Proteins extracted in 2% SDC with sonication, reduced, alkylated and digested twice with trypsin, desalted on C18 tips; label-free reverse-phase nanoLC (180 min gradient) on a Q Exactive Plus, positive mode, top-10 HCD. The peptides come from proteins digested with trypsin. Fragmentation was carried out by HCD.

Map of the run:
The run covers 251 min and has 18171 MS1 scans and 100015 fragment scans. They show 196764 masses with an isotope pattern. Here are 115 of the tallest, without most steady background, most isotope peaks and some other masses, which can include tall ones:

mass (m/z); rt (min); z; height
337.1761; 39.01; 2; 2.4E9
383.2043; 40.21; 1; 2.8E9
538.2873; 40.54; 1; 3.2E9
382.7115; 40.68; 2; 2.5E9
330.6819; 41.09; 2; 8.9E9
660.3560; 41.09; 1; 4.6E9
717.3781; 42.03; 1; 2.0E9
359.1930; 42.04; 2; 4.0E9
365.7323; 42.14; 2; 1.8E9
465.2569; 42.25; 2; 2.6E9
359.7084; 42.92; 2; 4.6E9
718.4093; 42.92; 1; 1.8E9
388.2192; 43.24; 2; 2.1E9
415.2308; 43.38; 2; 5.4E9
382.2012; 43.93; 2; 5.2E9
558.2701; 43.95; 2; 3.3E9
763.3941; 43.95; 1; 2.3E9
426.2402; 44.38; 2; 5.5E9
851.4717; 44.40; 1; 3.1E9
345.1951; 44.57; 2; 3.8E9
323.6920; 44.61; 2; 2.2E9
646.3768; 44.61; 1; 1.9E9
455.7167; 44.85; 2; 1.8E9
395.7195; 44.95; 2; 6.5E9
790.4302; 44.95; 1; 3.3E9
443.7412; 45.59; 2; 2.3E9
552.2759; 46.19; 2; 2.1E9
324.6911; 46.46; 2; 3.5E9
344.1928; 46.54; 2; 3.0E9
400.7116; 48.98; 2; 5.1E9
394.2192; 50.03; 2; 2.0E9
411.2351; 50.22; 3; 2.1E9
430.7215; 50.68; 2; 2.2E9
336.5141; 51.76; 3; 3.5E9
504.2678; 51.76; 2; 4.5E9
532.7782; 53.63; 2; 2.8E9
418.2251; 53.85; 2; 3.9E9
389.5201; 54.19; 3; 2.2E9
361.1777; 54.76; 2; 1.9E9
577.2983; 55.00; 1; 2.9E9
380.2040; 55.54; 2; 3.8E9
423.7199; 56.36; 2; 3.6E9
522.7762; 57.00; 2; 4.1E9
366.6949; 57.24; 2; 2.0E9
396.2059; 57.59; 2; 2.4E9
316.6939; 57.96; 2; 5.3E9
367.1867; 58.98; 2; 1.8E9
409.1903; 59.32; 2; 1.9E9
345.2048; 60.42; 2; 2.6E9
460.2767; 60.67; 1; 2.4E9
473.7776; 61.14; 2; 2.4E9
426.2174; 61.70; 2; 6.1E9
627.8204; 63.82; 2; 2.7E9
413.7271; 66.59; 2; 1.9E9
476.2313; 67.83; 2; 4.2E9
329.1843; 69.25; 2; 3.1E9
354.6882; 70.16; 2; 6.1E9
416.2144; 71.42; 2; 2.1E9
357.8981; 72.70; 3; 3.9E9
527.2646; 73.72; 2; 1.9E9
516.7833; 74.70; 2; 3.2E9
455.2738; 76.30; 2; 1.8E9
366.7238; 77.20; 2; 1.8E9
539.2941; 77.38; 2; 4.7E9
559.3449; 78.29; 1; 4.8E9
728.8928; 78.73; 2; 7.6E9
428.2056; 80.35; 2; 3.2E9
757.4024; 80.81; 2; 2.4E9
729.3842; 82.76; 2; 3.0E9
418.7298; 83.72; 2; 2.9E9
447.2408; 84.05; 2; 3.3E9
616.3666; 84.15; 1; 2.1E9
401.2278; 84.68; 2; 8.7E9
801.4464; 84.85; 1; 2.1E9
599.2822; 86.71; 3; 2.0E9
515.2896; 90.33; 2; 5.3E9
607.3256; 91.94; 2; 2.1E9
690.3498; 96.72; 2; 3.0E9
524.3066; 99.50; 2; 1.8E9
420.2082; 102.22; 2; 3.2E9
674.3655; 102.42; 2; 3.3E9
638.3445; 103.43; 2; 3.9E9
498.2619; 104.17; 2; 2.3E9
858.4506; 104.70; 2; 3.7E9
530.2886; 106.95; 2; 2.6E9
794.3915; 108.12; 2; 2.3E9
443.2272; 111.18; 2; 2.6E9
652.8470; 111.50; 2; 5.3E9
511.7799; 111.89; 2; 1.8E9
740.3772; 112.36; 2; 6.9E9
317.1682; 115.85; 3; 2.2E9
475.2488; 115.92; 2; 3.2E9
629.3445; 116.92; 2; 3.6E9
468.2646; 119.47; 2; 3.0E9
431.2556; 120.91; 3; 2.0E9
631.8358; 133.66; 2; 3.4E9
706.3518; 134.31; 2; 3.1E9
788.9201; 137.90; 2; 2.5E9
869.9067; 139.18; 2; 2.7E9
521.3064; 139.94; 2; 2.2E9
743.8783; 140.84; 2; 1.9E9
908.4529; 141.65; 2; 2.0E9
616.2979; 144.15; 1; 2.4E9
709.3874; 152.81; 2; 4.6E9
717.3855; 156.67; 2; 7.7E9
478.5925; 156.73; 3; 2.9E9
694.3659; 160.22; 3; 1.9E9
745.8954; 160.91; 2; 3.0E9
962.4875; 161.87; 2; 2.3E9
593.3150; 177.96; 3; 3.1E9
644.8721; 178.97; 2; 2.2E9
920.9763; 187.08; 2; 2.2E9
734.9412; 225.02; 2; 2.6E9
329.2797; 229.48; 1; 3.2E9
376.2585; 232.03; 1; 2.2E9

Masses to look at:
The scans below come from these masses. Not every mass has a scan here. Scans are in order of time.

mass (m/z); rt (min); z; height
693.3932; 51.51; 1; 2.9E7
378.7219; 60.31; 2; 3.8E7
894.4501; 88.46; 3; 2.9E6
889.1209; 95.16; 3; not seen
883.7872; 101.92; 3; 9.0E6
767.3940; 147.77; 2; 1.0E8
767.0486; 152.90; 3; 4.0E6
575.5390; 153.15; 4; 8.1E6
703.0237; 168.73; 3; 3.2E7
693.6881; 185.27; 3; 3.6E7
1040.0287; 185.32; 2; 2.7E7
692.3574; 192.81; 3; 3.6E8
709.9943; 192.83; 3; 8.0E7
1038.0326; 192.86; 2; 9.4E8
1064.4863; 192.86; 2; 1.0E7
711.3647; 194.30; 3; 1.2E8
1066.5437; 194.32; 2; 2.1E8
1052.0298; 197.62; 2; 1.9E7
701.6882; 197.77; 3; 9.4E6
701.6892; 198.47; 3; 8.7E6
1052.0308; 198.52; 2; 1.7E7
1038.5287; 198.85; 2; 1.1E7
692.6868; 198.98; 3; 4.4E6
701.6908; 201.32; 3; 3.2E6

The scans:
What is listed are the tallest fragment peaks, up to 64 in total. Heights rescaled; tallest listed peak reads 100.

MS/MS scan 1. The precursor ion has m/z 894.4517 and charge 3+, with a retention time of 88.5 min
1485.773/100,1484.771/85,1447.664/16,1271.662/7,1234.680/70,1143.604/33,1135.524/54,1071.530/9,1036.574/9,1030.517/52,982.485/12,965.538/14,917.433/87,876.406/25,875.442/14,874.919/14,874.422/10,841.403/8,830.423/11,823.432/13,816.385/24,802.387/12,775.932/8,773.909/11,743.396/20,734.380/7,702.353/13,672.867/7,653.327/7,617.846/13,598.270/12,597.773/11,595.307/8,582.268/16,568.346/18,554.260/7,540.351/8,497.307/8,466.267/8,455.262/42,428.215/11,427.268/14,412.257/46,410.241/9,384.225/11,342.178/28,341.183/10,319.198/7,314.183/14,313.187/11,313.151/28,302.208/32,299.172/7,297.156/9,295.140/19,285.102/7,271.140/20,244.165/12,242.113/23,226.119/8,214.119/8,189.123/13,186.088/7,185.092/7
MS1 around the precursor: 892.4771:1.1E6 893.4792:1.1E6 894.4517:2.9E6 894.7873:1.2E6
Annotation:
- y4, 412.257
- y7²⁺, 313.187
- y11, 965.538
- y12, 1036.574
- y14, 1234.680
- y14²⁺, 617.846
- y17²⁺, 773.909
- b2, 285.102
- b5, 582.268
- b11, 1135.524
- b14, 1447.664
- y5-NH3, 466.267
- y15-H2O²⁺, 672.867
- b9-H2O, 876.406
- b11-CH4SO, 1071.530
- int AAA, 214.119
- int SPG, 242.113
- int AP[+15.9949]Q, 313.151
- int PTAA, 341.183
- int P[+15.9949]QPSQ, 554.260
Ranked matches:
#1 M[+15.9949]HPISPGSAP[+15.9949]QPSQPTAAPTAAAAPPAK	speculative, 20%
#2 M[+15.9949]HPISP[+15.9949]GSAPQPSQPTAAPTAAAAPPAK	speculative, 10%

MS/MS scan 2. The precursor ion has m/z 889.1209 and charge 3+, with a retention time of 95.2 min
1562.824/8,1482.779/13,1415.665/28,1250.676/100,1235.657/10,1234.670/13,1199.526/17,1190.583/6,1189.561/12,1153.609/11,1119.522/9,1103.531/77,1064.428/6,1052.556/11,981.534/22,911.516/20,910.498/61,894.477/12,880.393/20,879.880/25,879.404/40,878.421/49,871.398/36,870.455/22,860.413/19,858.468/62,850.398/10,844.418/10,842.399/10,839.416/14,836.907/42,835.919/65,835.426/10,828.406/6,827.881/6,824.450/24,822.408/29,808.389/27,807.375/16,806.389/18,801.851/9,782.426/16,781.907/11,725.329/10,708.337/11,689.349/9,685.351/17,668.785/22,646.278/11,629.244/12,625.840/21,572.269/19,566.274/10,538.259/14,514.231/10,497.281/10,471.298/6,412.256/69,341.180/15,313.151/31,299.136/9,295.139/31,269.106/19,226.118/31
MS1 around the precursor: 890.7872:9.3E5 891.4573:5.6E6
Annotation:
- y4, 412.256
- y10, 910.498
- y11, 981.534
- y12, 1052.556
- y13, 1153.609
- y14, 1250.676
- y14²⁺, 625.840
- y17, 1562.824
- y17²⁺, 781.907
- y19²⁺, 894.477
- b2, 269.106
- b5, 566.274
- b8, 807.375
- b9, 878.421
- b11, 1103.531
- b14, 1415.665
- b14²⁺, 708.337
- b9-H2O, 860.413
- int QPS-H2O, 295.139
- int QPS, 313.151
- int PTAA, 341.180
- int PQPSQ, 538.259
Ranked matches:
#1 MHPISPGSAPQPSQPTAAP[+15.9949]TAAAAPPAK	speculative, 35%

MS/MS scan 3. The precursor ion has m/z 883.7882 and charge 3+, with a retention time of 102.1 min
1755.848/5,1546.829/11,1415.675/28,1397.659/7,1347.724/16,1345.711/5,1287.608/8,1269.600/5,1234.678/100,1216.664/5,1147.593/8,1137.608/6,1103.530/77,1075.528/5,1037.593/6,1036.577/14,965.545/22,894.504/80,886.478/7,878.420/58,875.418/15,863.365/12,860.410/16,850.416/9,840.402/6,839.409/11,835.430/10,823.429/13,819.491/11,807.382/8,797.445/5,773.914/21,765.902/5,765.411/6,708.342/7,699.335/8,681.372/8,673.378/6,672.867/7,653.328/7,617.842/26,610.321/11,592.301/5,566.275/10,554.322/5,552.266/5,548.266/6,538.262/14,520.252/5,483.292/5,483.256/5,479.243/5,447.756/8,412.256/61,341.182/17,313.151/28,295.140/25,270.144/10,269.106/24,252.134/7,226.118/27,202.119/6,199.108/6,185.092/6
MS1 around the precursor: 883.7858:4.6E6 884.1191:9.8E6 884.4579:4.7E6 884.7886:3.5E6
Annotation:
- y4, 412.256
- y5, 483.292
- y9, 797.445
- y10, 894.504
- y10²⁺, 447.756
- y11, 965.545
- y12, 1036.577
- y14, 1234.678
- y14²⁺, 617.842
- y17, 1546.829
- y17²⁺, 773.914
- y19²⁺, 886.478
- b2, 269.106
- b4, 479.243
- b5, 566.275
- b8, 807.382
- b9, 878.420
- b11, 1103.530
- b11²⁺, 552.266
- b13, 1287.608
- b14, 1415.675
- b14²⁺, 708.342
- b18, 1755.848
- y14-H2O, 1216.664
- y15-NH3, 1345.711
- y15-H2O²⁺, 672.867
- b5-H2O, 548.266
- b9-H2O, 860.410
- b13-H2O, 1269.600
- b14-H2O, 1397.659
- b14-H2O²⁺, 699.335
- b23-NH3²⁺, 1075.528
- int SP, 185.092
- int PT, 199.108
- int PQ, 226.118
- int PTA-H2O, 252.134
- int PTA, 270.144
- int QPS-H2O, 295.140
- int QPS, 313.151
- int PTAA, 341.182
- int PTAAAA, 483.256
- int PQPSQ, 538.262
Ranked matches:
#1 MHPISPGSAPQPSQPTAAPTAAAAPPAK	firm, 99%

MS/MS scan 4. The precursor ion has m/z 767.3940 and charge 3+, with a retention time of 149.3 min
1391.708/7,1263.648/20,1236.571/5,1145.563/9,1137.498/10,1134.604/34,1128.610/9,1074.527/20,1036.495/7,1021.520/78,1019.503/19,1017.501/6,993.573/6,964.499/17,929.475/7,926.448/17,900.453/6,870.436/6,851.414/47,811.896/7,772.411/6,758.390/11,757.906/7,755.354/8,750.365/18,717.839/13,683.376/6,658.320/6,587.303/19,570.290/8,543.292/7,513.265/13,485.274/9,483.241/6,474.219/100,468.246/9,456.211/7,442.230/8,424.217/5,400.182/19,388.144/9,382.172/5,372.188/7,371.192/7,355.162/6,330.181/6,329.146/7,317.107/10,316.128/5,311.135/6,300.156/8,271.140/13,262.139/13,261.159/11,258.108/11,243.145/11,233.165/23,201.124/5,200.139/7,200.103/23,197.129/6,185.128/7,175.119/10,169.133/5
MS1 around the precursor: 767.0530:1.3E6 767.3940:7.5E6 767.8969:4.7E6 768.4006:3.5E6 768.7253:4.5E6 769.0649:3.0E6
Annotation:
- y1, 175.119
- y4, 483.241
- y9, 1036.495
- y14²⁺, 755.354
- y15²⁺, 811.896
- y18²⁺, 926.448
- y20²⁺, 1019.503
- b2, 261.159
- b3-H2O, 330.181
- a2, 233.165
Ranked matches:
#1 FISVGTALSEGTVTSHLDHNGR selected as M+2	good, 90%

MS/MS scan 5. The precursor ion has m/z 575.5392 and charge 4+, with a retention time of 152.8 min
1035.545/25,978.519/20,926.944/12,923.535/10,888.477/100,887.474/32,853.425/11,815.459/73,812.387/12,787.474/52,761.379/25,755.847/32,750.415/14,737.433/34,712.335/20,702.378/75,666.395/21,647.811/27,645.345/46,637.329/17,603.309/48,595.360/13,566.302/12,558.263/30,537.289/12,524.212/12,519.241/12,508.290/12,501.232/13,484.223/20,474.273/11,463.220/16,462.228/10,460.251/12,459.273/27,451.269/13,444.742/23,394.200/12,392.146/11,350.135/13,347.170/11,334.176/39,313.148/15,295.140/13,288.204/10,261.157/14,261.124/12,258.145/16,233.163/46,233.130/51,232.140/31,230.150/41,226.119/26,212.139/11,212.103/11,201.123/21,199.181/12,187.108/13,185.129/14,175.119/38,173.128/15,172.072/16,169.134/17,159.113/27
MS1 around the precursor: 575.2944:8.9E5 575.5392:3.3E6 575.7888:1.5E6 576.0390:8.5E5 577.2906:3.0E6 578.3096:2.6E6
Annotation:
- y1, 175.119
- y2, 232.140
- y3, 347.170
- y4, 484.223
- y6, 712.335
- y9²⁺, 519.241
- y12²⁺, 647.811
- y14²⁺, 755.847
- y15²⁺, 812.387
- y18²⁺, 926.944
- b2, 261.157
- a2, 233.163
Ranked matches:
#1 FISVGTALSEGTVTSHLDHN[+0.9840]GR	firm, 98%

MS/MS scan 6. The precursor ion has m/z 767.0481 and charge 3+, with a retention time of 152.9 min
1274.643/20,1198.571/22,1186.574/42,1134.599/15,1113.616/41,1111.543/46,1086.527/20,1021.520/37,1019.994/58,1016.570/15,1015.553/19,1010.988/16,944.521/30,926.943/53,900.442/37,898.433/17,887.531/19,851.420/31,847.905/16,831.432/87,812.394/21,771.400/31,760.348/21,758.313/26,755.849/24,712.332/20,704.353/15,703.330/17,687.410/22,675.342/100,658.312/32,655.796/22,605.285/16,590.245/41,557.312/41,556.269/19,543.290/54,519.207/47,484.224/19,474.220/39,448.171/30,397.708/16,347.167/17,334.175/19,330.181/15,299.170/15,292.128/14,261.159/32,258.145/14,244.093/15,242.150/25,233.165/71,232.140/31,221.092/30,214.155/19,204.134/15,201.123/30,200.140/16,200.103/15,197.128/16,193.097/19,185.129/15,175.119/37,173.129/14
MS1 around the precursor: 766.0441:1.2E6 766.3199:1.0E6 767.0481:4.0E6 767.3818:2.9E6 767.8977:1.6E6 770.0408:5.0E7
The same neutral mass as scan 5, at another charge and at about the same time. The peaks in common include scan 5's y1, y2, y3, y4, y6, y14²⁺, y15²⁺ and y18²⁺.
Annotation:
- y1, 175.119
- y2, 232.140
- y3, 347.167
- y4, 484.224
- y6, 712.332
- y14²⁺, 755.849
- y15²⁺, 812.394
- y16²⁺, 847.905
- y17²⁺, 898.433
- y18²⁺, 926.943
- y20²⁺, 1019.994
- b2, 261.159
- y13-H2O²⁺, 703.330
- y20-H2O²⁺, 1010.988
- b3-H2O, 330.181
- a2, 233.165
- int VGT, 258.145
Ranked matches:
#1 FISVGTALSEGTVTSHLDHN[+0.9840]GR	firm, 98%

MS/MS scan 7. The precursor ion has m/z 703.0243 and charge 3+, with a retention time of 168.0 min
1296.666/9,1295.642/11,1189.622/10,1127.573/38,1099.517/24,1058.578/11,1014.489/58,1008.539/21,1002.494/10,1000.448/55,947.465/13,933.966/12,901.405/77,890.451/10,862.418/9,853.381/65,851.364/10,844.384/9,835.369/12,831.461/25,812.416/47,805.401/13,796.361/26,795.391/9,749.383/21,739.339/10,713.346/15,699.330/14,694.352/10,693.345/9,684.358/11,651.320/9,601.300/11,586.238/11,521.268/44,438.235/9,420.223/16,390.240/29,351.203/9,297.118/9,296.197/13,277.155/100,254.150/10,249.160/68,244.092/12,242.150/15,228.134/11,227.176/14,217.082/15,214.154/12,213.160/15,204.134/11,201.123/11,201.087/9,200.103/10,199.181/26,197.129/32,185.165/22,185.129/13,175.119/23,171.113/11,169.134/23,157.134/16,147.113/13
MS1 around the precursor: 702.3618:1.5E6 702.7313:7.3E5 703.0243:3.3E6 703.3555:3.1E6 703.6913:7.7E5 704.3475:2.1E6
Annotation:
- y1, 175.119
- y4, 420.223
- y5, 521.268
- y6, 739.339
- y7, 796.361
- y8, 853.381
- y9, 1000.448
- y10, 1099.517
- y12, 1295.642
- b2, 227.176
- b6, 713.346
- b7, 812.416
- b9, 1008.539
- y8-H2O, 835.369
- b7-NH3, 795.391
- a2, 199.181
- int VPV, 296.197
Ranked matches:
#1 LIDQDQVPVVFGGW[+31.9898]TSASR	good, 90%

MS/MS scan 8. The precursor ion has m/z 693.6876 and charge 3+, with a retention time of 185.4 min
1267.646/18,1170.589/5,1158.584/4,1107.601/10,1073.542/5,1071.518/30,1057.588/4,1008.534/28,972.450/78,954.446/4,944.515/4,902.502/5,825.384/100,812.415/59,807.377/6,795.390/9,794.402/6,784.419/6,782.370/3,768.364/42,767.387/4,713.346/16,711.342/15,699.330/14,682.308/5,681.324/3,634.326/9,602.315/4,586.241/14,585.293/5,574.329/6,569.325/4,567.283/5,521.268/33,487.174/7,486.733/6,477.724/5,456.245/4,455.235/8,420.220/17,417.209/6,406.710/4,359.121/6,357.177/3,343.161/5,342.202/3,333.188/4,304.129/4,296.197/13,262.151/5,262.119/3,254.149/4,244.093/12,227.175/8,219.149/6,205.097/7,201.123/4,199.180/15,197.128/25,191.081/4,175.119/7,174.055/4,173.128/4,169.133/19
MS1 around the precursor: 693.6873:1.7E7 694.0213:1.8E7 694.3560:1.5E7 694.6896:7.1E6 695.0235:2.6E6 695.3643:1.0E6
Compared with scan 7, the neutral mass is about 28.01 Da lighter. The peaks in common include that scan's b2, b6, b7, b9, y1, y4 and y5. Moved by the same mass: scan 7's y6 to 711.342, y7 to 768.364, y8 to 825.384, y9 to 972.450, y10 to 1071.518.
Annotation:
- y1, 175.119
- y2, 262.151
- y3, 333.188
- y4, 420.220
- y5, 521.268
- y6, 711.342
- y7, 768.364
- y8, 825.384
- y9, 972.450
- y9²⁺, 486.733
- y10, 1071.518
- y11, 1170.589
- y12, 1267.646
- y12²⁺, 634.326
- b2, 227.175
- b3, 342.202
- b5, 585.293
- b6, 713.346
- b7, 812.415
- b9, 1008.534
- b10, 1107.601
- y8-H2O, 807.377
- y9-H2O, 954.446
- y9-H2O²⁺, 477.724
- b5-H2O, 567.283
- b7-H2O, 794.402
- b7-NH3, 795.390
- a2, 199.180
- a7, 784.419
- int VP-CO, 169.133
- int VP, 197.128
- int FG, 205.097
- int DQ, 244.093
- int FGG, 262.119
- int VPV, 296.197
- int DQV, 343.161
- int IDQ, 357.177
- int DQD, 359.121
- int DQDQ, 487.174
Ranked matches:
#1 LIDQDQVPVVFGGW[+3.9949]TSASR	good, 90%

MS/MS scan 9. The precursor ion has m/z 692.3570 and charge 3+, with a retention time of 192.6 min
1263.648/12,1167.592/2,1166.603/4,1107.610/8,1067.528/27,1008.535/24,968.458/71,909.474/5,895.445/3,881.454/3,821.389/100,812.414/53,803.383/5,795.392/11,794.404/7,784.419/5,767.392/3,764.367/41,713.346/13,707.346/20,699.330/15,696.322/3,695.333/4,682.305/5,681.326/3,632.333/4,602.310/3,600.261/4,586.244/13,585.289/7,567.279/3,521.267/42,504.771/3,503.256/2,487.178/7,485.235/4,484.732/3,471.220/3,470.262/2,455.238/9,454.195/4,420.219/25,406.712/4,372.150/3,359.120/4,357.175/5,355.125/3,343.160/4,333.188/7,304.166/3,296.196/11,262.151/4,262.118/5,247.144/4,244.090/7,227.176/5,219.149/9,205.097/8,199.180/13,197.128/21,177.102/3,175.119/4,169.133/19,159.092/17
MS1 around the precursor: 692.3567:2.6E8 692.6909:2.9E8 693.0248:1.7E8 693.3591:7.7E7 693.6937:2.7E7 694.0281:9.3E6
Relative to scan 8, this peptide measures about 3.99 Da lighter. Shared peaks include that scan's b7, b9, b10, y1, y2, y3, y4 and y5. Moved by the same mass, divided by the ion's charge: that scan's y6 to 707.346, y7 to 764.367, y8 to 821.389, y9 to 968.458, y9²⁺ to 484.732.
Annotation:
- y1, 175.119
- y2, 262.151
- y3, 333.188
- y4, 420.219
- y5, 521.267
- y6, 707.346
- y7, 764.367
- y8, 821.389
- y9, 968.458
- y9²⁺, 484.732
- y10, 1067.528
- y11, 1166.603
- y12, 1263.648
- y12²⁺, 632.333
- b2, 227.176
- b4, 470.262
- b5, 585.289
- b6, 713.346
- b7, 812.414
- b8, 909.474
- b9, 1008.535
- b10, 1107.610
- y5-H2O, 503.256
- y8-H2O, 803.383
- b5-H2O, 567.279
- b6-H2O, 695.333
- b6-NH3, 696.322
- b7-H2O, 794.404
- b7-NH3, 795.392
- a2, 199.180
- a7, 784.419
- int VP-CO, 169.133
- int FG-CO, 177.102
- int VP, 197.128
- int FG, 205.097
- int VF-CO, 219.149
- int VF, 247.144
- int FGG, 262.118
- int VPV, 296.196
- int VFG, 304.166
- int DQV, 343.160
- int IDQ, 357.175
- int DQD, 359.120
- int QDQ, 372.150
- int QDQV, 471.220
- int DQDQ, 487.178
- imm(W), 159.092
Ranked matches:
#1 LIDQDQVPVVFGGWTSASR	firm, 99%

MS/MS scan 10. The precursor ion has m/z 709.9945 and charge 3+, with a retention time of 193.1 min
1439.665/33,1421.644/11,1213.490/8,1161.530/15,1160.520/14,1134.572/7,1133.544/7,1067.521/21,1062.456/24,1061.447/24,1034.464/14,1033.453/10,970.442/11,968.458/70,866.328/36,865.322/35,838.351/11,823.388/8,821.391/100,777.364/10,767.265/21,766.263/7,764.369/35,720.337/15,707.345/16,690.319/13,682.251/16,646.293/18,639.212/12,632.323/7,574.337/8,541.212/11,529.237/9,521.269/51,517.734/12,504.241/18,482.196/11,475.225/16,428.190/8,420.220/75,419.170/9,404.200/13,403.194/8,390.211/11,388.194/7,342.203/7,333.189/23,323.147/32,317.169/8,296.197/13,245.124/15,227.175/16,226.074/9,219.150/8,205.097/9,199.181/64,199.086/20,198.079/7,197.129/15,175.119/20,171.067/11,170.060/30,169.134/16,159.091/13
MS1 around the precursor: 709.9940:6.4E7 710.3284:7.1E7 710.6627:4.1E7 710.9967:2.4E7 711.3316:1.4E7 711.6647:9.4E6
Relative to scan 9, the neutral mass is about 52.91 Da heavier. Shared peaks include scan 9's y4, y5, y6, y7, y8, y9, y10 and y12²⁺. Moved by the same mass: scan 9's b6 to 766.263, b7 to 865.322, b9 to 1061.447, b10 to 1160.520.
Annotation:
- y1, 175.119
- y3, 333.189
- y4, 420.220
- y5, 521.269
- y6, 707.345
- y7, 764.369
- y8, 821.391
- y9, 968.458
- y10, 1067.521
- y12²⁺, 632.323
- b2, 227.175
- b3, 342.203
- b6, 766.263
- b7, 865.322
- b9, 1061.447
- b10, 1160.520
- y2-NH3, 245.124
- y4-NH3, 403.194
- y5-NH3, 504.241
- y6-NH3, 690.319
- a2, 199.181
- a9, 1033.453
- int VP-CO, 169.134
- int VP, 197.129
- int FG, 205.097
- int VPV, 296.197
- imm(W), 159.091
- b7+i, 866.328
- b9+i, 1062.456
- b10+i, 1161.530
Ranked matches:
#1 LIDQDQVPVVFGGWTSASR and an iron(III) ion in place of three protons (+52.911 Da), position not fixed by the fragments	good, 90%

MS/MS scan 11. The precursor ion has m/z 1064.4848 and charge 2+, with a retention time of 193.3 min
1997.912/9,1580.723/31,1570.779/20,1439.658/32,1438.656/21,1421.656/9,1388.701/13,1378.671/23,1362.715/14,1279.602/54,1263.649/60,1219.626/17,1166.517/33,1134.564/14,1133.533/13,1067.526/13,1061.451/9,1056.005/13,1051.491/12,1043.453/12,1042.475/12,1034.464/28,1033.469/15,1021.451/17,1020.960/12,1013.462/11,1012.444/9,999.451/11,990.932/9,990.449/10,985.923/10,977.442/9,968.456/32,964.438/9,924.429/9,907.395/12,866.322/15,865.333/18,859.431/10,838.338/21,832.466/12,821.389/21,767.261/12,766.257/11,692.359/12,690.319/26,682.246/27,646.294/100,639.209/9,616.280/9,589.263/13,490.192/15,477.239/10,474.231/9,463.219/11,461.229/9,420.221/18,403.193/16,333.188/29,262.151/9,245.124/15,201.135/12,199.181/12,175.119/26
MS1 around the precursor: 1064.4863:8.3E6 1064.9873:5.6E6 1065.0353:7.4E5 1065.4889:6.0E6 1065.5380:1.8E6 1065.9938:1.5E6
Same neutral mass as scan 10, in a different charge state and at about the same time. A modification may sit on another residue here, which would move the fragments between the two sites. Shared peaks include scan 10's b7, b9, y1, y3, y4, y8, y9 and y10.
Annotation:
- y1, 175.119
- y2, 262.151
- y3, 333.188
- y4, 420.221
- y8, 821.389
- y9, 968.456
- y10, 1067.526
- y12, 1263.649
- y13, 1362.715
- b6, 766.257
- b7, 865.333
- b9, 1061.451
- y2-NH3, 245.124
- y4-NH3, 403.193
- y6-NH3, 690.319
- a2, 199.181
Ranked matches:
#1 LIDQDQVPVVFGGWTSASR with an iron(III) ion in place of three protons (+52.911 Da) (unlocalised)	good, 90%

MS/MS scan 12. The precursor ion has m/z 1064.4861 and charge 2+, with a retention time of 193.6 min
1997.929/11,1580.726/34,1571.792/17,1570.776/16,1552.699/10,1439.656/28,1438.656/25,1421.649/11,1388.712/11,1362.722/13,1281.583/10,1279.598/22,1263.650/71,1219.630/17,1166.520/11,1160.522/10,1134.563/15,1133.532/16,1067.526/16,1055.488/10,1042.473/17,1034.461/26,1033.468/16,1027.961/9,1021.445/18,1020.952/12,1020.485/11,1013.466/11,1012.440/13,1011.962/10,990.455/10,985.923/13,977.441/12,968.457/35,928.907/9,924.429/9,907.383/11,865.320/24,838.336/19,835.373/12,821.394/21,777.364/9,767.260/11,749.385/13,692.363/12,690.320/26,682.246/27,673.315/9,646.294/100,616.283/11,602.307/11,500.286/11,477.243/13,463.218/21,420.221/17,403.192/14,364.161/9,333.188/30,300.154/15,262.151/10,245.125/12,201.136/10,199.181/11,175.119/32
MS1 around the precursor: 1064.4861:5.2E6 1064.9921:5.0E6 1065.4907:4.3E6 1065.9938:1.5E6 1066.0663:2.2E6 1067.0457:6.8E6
Same precursor as scan 11 and at about the same time. Shared peaks include that scan's y2, y3, y4, y8, y9, y10, y12 and y13.
Annotation:
- y1, 175.119
- y2, 262.151
- y3, 333.188
- y4, 420.221
- y8, 821.394
- y9, 968.457
- y10, 1067.526
- y12, 1263.650
- y13, 1362.722
- b7, 865.320
- b10, 1160.522
- b13, 1421.649
- y2-NH3, 245.125
- y4-NH3, 403.192
- y6-NH3, 690.320
- a2, 199.181
- precursor-H2O²⁺, 1055.488
- int PVVFG, 500.286
Ranked matches:
#1 LIDQDQVPVVFGGWTSASR with an iron(III) ion in place of three protons (+52.911 Da) (unlocalised)	good, 90%

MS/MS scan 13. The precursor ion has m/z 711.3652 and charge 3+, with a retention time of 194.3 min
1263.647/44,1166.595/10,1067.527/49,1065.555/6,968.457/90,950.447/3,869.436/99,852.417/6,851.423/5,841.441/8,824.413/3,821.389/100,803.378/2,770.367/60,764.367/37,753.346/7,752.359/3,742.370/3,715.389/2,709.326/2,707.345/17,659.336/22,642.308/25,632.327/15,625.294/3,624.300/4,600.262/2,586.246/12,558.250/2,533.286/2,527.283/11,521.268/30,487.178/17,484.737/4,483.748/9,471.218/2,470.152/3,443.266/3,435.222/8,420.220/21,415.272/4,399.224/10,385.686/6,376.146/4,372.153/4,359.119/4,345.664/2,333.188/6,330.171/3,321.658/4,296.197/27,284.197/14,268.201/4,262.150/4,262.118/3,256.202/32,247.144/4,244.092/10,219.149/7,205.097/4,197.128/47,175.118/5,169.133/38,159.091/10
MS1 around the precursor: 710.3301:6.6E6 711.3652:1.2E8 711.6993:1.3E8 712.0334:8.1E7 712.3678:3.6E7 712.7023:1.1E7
Annotation:
- y1, 175.118
- y2, 262.150
- y3, 333.188
- y4, 420.220
- y5, 521.268
- y6, 707.345
- y7, 764.367
- y8, 821.389
- y9, 968.457
- y9²⁺, 484.737
- y10, 1067.527
- y11, 1166.595
- y12, 1263.647
- y12²⁺, 632.327
- b2, 284.197
- b3, 399.224
- b4, 527.283
- b5, 642.308
- b6, 770.367
- b7, 869.436
- b9, 1065.555
- y6-NH3²⁺, 345.664
- y8-H2O, 803.378
- y9-H2O, 950.447
- b5-H2O, 624.300
- b6-H2O, 752.359
- b6-NH3, 753.346
- b7-H2O, 851.423
- b7-NH3, 852.417
- a2, 256.202
- a6, 742.370
- a7, 841.441
- int VP-CO, 169.133
- int VP, 197.128
- int FG, 205.097
- int VF-CO, 219.149
- int DQ, 244.092
- int VF, 247.144
- int FGG, 262.118
- int VPV, 296.197
- int DQD, 359.119
- int QDQ, 372.153
- int PVVF, 443.266
- int QDQV, 471.218
- int DQDQ, 487.178
- imm(W), 159.091
Ranked matches:
#1 [+57.0215]-LIDQDQVPVVFGGWTSASR	tentative, 40%

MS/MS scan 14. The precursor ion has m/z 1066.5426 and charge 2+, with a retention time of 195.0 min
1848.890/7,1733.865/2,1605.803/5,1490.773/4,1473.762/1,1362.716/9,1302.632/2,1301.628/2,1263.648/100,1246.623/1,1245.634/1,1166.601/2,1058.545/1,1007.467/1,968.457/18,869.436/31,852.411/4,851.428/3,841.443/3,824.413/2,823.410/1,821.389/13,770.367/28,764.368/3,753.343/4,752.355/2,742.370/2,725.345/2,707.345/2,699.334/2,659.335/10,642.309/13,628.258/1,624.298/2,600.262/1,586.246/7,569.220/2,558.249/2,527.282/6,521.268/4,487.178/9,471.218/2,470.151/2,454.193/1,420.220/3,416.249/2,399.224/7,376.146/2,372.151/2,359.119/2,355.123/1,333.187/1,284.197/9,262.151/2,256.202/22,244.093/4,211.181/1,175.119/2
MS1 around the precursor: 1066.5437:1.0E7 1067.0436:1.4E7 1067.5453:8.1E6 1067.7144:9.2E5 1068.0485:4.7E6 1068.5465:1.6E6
Against scan 9, this peptide measures about 57.02 Da heavier. Recurring here: scan 9's y4, y5, y6, y7, y8, y9, y11 and y12. Moved by the same mass: that scan's b2 to 284.197, b4 to 527.282, b5 to 642.309, b6 to 770.367, b7 to 869.436.
Annotation:
- y1, 175.119
- y2, 262.151
- y3, 333.187
- y4, 420.220
- y5, 521.268
- y6, 707.345
- y7, 764.368
- y8, 821.389
- y9, 968.457
- y11, 1166.601
- y12, 1263.648
- y13, 1362.716
- y14, 1490.773
- y15, 1605.803
- y16, 1733.865
- y17, 1848.890
- b2, 284.197
- b3, 399.224
- b4, 527.282
- b5, 642.309
- b6, 770.367
- b7, 869.436
- y12-H2O, 1245.634
- y12-NH3, 1246.623
- b5-H2O, 624.298
- b6-H2O, 752.355
- b6-NH3, 753.343
- b7-H2O, 851.428
- b7-NH3, 852.411
- a2, 256.202
- a6, 742.370
- a7, 841.443
- int DQ, 244.093
- int DQD, 359.119
- int QDQ, 372.151
- int QDQV, 471.218
- int DQDQ, 487.178
Ranked matches:
#1 [+57.0215]-LIDQDQVPVVFGGWTSASR	tentative, 60%

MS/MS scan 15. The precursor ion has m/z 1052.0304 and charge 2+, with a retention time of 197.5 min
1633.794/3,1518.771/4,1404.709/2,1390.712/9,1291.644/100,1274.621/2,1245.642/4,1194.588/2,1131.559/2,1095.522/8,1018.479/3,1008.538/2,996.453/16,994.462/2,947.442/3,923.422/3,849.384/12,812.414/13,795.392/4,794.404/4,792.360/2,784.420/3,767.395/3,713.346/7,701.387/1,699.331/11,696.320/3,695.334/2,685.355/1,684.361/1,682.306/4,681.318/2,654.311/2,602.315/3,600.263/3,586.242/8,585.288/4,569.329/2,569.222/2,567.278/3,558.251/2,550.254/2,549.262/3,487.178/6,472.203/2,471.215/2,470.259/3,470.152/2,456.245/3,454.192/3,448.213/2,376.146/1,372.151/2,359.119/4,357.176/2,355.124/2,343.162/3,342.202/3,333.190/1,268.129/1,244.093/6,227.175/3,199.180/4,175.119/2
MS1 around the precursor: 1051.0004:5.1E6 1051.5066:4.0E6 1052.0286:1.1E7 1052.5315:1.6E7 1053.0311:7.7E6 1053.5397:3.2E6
Relative to scan 9, this peptide measures about 28.00 Da heavier. The peaks in common include that scan's b2, b4, b5, b6, b7, b9, y1 and y3. Moved by the same mass: that scan's y4 to 448.213, y5 to 549.262, y7 to 792.360, y8 to 849.384, y9 to 996.453.
Annotation:
- y1, 175.119
- y3, 333.190
- y4, 448.213
- y5, 549.262
- y7, 792.360
- y8, 849.384
- y9, 996.453
- y10, 1095.522
- y11, 1194.588
- y12, 1291.644
- y13, 1390.712
- y14, 1518.771
- y15, 1633.794
- b2, 227.175
- b3, 342.202
- b4, 470.259
- b5, 585.288
- b6, 713.346
- b7, 812.414
- b9, 1008.538
- y12-NH3, 1274.621
- b5-H2O, 567.278
- b6-H2O, 695.334
- b6-NH3, 696.320
- b7-H2O, 794.404
- b7-NH3, 795.392
- a2, 199.180
- a6, 685.355
- a7, 784.420
- int DQ, 244.093
- int DQV, 343.162
- int IDQ, 357.176
- int DQD, 359.119
- int QDQ, 372.151
- int IDQD, 472.203
- int DQDQ, 487.178
Ranked matches:
#1 LIDQDQVPVVFGGWTS[+27.9949]ASR	fair, 75%
#2 LIDQDQVPVVFGGWTSAS[+27.9949]R	speculative, 10%

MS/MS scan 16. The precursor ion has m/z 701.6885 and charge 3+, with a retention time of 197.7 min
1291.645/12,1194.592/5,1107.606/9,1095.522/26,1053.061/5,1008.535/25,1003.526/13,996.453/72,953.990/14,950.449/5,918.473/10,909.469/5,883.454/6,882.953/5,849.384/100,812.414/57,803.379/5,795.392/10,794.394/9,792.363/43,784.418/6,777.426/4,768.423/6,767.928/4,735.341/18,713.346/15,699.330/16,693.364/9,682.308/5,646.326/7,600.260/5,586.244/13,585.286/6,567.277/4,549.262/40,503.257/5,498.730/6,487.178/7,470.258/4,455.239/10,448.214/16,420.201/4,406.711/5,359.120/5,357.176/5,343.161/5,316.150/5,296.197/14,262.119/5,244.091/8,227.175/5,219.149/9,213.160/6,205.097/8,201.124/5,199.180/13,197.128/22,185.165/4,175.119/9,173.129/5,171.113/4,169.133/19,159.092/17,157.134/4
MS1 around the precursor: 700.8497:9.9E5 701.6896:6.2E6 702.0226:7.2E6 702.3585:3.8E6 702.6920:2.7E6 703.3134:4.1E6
Annotation:
- y1, 175.119
- y4, 448.214
- y5, 549.262
- y6, 735.341
- y7, 792.363
- y8, 849.384
- y9, 996.453
- y9²⁺, 498.730
- y10, 1095.522
- y11, 1194.592
- y12, 1291.645
- y12²⁺, 646.326
- b2, 227.175
- b4, 470.258
- b5, 585.286
- b6, 713.346
- b7, 812.414
- b8, 909.469
- b9, 1008.535
- b10, 1107.606
- b5-H2O, 567.277
- b7-NH3, 795.392
- a2, 199.180
- a7, 784.418
- int VP-CO, 169.133
- int VP, 197.128
- int FG, 205.097
- int DQ, 244.091
- int FGG, 262.119
- int VPV, 296.197
- int DQV, 343.161
- int IDQ, 357.176
- int DQD, 359.120
- int DQDQ, 487.178
- imm(W), 159.092
Ranked matches:
#1 LIDQDQVPVVFGGWTS[+27.9949]ASR	tentative, 45%
#2 LIDQDQVPVVFGGWTSAS[+27.9949]R	tentative, 45%

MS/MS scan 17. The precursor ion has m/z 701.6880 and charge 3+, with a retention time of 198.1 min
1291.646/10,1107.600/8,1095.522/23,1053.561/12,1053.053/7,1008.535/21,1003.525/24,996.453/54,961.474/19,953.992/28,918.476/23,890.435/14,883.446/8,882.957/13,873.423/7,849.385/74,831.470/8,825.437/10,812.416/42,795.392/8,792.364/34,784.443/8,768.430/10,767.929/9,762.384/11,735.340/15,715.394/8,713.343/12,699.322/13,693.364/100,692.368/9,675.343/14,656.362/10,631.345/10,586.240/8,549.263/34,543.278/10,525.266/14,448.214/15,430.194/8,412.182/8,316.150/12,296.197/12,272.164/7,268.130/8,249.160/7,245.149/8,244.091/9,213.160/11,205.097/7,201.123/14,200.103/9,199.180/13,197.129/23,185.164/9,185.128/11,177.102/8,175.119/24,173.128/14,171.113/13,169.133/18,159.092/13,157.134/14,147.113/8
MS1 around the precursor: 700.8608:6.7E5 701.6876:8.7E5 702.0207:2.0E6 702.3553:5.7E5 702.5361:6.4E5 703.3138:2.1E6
Annotation:
- y1, 175.119
- y4, 448.214
- y5, 549.263
- y6, 735.340
- y7, 792.364
- y8, 849.385
- y9, 996.453
- y10, 1095.522
- y12, 1291.646
- b6, 713.343
- b7, 812.416
- b9, 1008.535
- b10, 1107.600
- b7-NH3, 795.392
- a2, 199.180
- int VPV, 296.197
- imm(W), 159.092
Ranked matches:
#1 LIDQDQVPVVFGGWTS[+27.9949]ASR	tentative, 45%
#2 LIDQDQVPVVFGGWTSAS[+27.9949]R	tentative, 45%

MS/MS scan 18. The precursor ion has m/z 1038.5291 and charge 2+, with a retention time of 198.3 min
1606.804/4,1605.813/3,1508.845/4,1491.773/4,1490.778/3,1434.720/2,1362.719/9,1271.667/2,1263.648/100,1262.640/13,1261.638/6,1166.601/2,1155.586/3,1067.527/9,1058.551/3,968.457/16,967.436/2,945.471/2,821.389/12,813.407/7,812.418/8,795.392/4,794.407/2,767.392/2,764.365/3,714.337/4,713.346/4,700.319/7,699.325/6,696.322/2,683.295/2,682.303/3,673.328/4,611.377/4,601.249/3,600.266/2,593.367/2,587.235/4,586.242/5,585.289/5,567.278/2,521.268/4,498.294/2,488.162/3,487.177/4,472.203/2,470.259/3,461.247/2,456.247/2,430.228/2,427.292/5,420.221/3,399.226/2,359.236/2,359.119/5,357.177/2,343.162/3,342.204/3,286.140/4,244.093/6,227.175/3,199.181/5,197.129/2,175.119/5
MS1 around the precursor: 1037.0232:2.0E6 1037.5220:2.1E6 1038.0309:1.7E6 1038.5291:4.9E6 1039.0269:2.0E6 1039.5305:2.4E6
Annotation:
- y1, 175.119
- y4, 420.221
- y5, 521.268
- y7, 764.365
- y8, 821.389
- y9, 968.457
- y10, 1067.527
- y11, 1166.601
- y12, 1263.648
- y13, 1362.719
- y14, 1490.778
- y15, 1605.813
- b2, 227.175
- b3, 342.204
- b4, 470.259
- b5, 585.289
- b6, 713.346
- b7, 812.418
- b5-H2O, 567.278
- b6-NH3, 696.322
- b7-H2O, 794.407
- b7-NH3, 795.392
- a2, 199.181
- int VP, 197.129
- int DQ, 244.093
- int DQV, 343.162
- int IDQ, 357.177
- int DQD, 359.119
- int IDQD, 472.203
- int DQDQ, 487.177
- y14+i, 1491.773
- y15+i, 1606.804
Ranked matches:
#1 LIDQDQVPVVFGGWTSASR selected as M+1	good, 90%

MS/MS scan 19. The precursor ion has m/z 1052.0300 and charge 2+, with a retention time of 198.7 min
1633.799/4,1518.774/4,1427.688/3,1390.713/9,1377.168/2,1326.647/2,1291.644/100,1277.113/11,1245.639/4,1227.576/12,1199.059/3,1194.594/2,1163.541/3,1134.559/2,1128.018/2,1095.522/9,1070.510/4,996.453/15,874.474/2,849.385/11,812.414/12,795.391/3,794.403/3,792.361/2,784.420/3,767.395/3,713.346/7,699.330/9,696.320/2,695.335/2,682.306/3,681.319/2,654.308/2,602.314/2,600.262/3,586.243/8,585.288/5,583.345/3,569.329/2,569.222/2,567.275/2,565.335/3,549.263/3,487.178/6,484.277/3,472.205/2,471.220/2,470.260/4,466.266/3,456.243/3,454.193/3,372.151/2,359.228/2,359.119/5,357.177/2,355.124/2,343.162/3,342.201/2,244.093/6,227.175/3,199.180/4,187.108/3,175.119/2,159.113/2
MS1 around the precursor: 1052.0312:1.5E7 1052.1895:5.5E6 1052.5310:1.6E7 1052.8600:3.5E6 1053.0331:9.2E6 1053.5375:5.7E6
Annotation:
- y1, 175.119
- y5, 549.263
- y7, 792.361
- y8, 849.385
- y9, 996.453
- y10, 1095.522
- y11, 1194.594
- y12, 1291.644
- y13, 1390.713
- y14, 1518.774
- y15, 1633.799
- b2, 227.175
- b3, 342.201
- b4, 470.260
- b5, 585.288
- b6, 713.346
- b7, 812.414
- b5-H2O, 567.275
- b6-H2O, 695.335
- b6-NH3, 696.320
- b7-H2O, 794.403
- b7-NH3, 795.391
- a2, 199.180
- a7, 784.420
- int DQ, 244.093
- int DQV, 343.162
- int IDQ, 357.177
- int DQD, 359.119
- int QDQ, 372.151
- int QDQV, 471.220
- int IDQD, 472.205
- int DQDQ, 487.178
Ranked matches:
#1 LIDQDQVPVVFGGWTSAS[+27.9949]R	speculative, 35%
#2 LIDQDQVPVVFGGWTS[+27.9949]ASR	speculative, 35%
#3 LIDQDQVPVVFGGWT[+27.9949]SASR	speculative, 20%

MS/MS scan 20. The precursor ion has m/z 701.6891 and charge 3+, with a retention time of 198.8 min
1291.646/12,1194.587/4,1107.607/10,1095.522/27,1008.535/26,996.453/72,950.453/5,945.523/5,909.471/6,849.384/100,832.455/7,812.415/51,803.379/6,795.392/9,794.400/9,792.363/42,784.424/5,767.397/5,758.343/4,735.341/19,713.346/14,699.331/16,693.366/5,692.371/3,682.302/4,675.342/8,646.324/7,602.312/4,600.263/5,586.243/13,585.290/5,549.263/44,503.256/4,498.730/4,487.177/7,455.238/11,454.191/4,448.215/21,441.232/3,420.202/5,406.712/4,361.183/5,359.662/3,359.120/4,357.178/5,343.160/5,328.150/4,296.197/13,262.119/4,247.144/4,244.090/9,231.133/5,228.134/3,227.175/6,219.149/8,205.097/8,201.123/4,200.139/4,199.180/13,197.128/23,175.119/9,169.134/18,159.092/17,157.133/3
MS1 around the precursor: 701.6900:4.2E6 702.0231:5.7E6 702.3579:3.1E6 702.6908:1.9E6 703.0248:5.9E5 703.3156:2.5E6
Relative to scan 9, the neutral mass is about 28.00 Da heavier. Shared peaks include that scan's b2, b5, b6, b7, b8, b9, b10 and y1. Shifted by that mass: scan 9's y3 to 361.183, y4 to 448.215, y5 to 549.263, y6 to 735.341, y7 to 792.363.
Annotation:
- y1, 175.119
- y3, 361.183
- y4, 448.215
- y5, 549.263
- y6, 735.341
- y7, 792.363
- y8, 849.384
- y9, 996.453
- y9²⁺, 498.730
- y10, 1095.522
- y11, 1194.587
- y12, 1291.646
- y12²⁺, 646.324
- b2, 227.175
- b5, 585.290
- b6, 713.346
- b7, 812.415
- b8, 909.471
- b9, 1008.535
- b10, 1107.607
- y6-NH3²⁺, 359.662
- b7-H2O, 794.400
- b7-NH3, 795.392
- a2, 199.180
- a7, 784.424
- int VP-CO, 169.134
- int VP, 197.128
- int QV-CO, 200.139
- int FG, 205.097
- int VF-CO, 219.149
- int QV, 228.134
- int DQ, 244.090
- int VF, 247.144
- int FGG, 262.119
- int VPV, 296.197
- int DQV, 343.160
- int IDQ, 357.178
- int DQD, 359.120
- int DQDQ, 487.177
- imm(W), 159.092
Ranked matches:
#1 LIDQDQVPVVFGGWTSAS[+27.9949]R	good, 85%

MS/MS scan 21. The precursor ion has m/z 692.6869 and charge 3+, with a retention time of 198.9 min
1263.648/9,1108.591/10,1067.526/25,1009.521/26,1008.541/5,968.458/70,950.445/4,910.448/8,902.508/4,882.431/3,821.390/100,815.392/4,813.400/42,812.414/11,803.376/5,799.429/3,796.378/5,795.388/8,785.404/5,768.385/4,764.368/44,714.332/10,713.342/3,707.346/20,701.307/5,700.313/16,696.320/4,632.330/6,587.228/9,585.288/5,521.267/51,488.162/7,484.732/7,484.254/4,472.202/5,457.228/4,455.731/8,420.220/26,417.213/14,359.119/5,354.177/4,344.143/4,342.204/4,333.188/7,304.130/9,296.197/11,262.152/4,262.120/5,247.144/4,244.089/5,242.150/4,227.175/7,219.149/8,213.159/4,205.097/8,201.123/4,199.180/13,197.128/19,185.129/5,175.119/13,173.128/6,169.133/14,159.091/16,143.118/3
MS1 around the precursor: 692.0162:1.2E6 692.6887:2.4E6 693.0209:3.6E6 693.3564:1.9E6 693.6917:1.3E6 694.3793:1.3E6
Relative to scan 9, this peptide measures about 0.99 Da heavier. Recurring here: that scan's y6, y7, y8, y9, y9²⁺, y10, y12 and y12²⁺. Moved by the same mass: scan 9's b6 to 714.332, b7 to 813.400, b8 to 910.448, b9 to 1009.521, b10 to 1108.591.
Annotation:
- y1, 175.119
- y2, 262.152
- y3, 333.188
- y4, 420.220
- y5, 521.267
- y6, 707.346
- y6²⁺, 354.177
- y7, 764.368
- y8, 821.390
- y9, 968.458
- y9²⁺, 484.732
- y10, 1067.526
- y12, 1263.648
- y12²⁺, 632.330
- b2, 227.175
- b3, 342.204
- b5, 585.288
- b6, 714.332
- b7, 813.400
- b8, 910.448
- b9, 1009.521
- b10, 1108.591
- y8-H2O, 803.376
- y9-H2O, 950.445
- b6-H2O, 696.320
- b7-H2O, 795.388
- b7-NH3, 796.378
- a2, 199.180
- a7, 785.404
- int VP-CO, 169.133
- int VP, 197.128
- int FG, 205.097
- int VF-CO, 219.149
- int VF, 247.144
- int FGG, 262.120
- int VPV, 296.197
- int DQ[+0.9840]V, 344.143
- int DQD, 359.119
- int IDQD, 472.202
- int DQDQ[+0.9840], 488.162
- imm(W), 159.091
Ranked matches:
#1 LIDQDQ[+0.9840]VPVVFGGWTSASR	good, 90%
#2 LIDQ[+0.9840]DQVPVVFGGWTSASR	speculative, 5%

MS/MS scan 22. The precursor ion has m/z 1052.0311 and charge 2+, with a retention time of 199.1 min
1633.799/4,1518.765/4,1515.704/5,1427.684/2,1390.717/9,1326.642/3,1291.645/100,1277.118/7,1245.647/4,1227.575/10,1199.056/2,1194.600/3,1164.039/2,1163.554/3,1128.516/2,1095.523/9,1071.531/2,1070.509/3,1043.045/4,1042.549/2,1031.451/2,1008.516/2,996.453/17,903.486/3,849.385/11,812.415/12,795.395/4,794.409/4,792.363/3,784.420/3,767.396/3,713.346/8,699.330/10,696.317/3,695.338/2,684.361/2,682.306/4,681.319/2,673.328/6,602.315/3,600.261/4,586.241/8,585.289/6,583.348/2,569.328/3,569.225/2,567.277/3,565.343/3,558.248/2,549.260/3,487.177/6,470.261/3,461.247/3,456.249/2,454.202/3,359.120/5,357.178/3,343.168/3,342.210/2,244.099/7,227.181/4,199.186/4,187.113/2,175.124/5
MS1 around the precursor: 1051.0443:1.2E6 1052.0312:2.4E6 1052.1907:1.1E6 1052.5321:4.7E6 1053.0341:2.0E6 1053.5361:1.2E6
Annotation:
- y5, 549.260
- y7, 792.363
- y8, 849.385
- y9, 996.453
- y10, 1095.523
- y11, 1194.600
- y12, 1291.645
- y13, 1390.717
- y14, 1518.765
- y15, 1633.799
- b4, 470.261
- b5, 585.289
- b6, 713.346
- b7, 812.415
- b5-H2O, 567.277
- b6-H2O, 695.338
- b6-NH3, 696.317
- b7-H2O, 794.409
- b7-NH3, 795.395
- a7, 784.420
- int IDQ, 357.178
- int DQD, 359.120
- int DQDQ, 487.177
Ranked matches:
#1 LIDQDQVPVVFGGWTSAS[+27.9949]R	speculative, 35%
#2 LIDQDQVPVVFGGWTS[+27.9949]ASR	speculative, 35%
#3 LIDQDQVPVVFGGWT[+27.9949]SASR	speculative, 20%

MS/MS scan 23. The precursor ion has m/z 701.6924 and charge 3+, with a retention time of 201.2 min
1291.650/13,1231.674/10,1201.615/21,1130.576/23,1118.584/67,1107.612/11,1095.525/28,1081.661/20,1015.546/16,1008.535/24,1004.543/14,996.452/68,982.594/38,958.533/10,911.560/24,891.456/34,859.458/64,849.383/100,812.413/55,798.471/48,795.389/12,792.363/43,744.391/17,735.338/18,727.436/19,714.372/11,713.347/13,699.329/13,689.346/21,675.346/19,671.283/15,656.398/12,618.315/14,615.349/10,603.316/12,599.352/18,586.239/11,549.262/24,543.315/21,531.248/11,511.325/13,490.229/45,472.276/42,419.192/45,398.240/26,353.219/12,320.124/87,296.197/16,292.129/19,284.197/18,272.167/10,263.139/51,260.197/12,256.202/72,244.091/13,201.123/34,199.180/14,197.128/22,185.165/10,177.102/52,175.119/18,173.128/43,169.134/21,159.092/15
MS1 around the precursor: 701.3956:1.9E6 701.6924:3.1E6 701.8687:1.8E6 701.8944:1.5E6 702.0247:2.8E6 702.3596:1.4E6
Annotation:
- y1, 175.119
- y5, 549.262
- y6, 735.338
- y7, 792.363
- y8, 849.383
- y9, 996.452
- y10, 1095.525
- y12, 1291.650
- b6, 713.347
- b7, 812.413
- b9, 1008.535
- b10, 1107.612
- y5-H2O, 531.248
- b7-NH3, 795.389
- b8-H2O, 891.456
- a2, 199.180
- int VPV, 296.197
- imm(W), 159.092
Ranked matches:
#1 LIDQDQVPVVFGGWTSAS[+27.9949]R	speculative, 35%
#2 LIDQDQVPVVFGGWTS[+27.9949]ASR	speculative, 35%
#3 LIDQDQVPVVFGGWT[+27.9949]SASR	speculative, 20%

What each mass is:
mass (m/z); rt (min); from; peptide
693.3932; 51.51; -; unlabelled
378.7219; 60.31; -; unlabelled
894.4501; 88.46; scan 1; M[+15.9949]HPISPGSAP[+15.9949]QPSQPTAAPTAAAAPPAK (only a guess)
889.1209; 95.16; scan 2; MHPISPGSAPQPSQPTAAP[+15.9949]TAAAAPPAK (only a guess)
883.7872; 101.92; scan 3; MHPISPGSAPQPSQPTAAPTAAAAPPAK
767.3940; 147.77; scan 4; FISVGTALSEGTVTSHLDHNGR selected as M+2
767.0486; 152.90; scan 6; FISVGTALSEGTVTSHLDHN[+0.9840]GR
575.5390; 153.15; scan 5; FISVGTALSEGTVTSHLDHN[+0.9840]GR
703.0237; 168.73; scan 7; LIDQDQVPVVFGGW[+31.9898]TSASR
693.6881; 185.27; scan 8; LIDQDQVPVVFGGW[+3.9949]TSASR
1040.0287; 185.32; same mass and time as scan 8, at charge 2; LIDQDQVPVVFGGW[+3.9949]TSASR
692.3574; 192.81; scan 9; LIDQDQVPVVFGGWTSASR
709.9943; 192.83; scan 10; LIDQDQVPVVFGGWTSASR and an iron(III) ion in place of three protons (+52.911 Da), position not fixed by the fragments
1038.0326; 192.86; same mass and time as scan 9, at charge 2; LIDQDQVPVVFGGWTSASR
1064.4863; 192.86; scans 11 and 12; LIDQDQVPVVFGGWTSASR, carrying an iron(III) ion in place of three protons (+52.911 Da) at an undetermined site
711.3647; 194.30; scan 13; [+57.0215]-LIDQDQVPVVFGGWTSASR (only a guess)
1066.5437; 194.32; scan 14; [+57.0215]-LIDQDQVPVVFGGWTSASR (uncertain)
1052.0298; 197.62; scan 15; LIDQDQVPVVFGGWTS[+27.9949]ASR (site uncertain)
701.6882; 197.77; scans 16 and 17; LIDQDQVPVVFGGWTS[+27.9949]ASR (site uncertain)
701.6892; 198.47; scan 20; LIDQDQVPVVFGGWTSAS[+27.9949]R
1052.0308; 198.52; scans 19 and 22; LIDQDQVPVVFGGWTSAS[+27.9949]R (site uncertain)
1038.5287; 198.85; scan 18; LIDQDQVPVVFGGWTSASR selected as M+1
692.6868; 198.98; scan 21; LIDQDQ[+0.9840]VPVVFGGWTSASR (site uncertain)
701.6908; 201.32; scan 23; LIDQDQVPVVFGGWTSAS[+27.9949]R (site uncertain)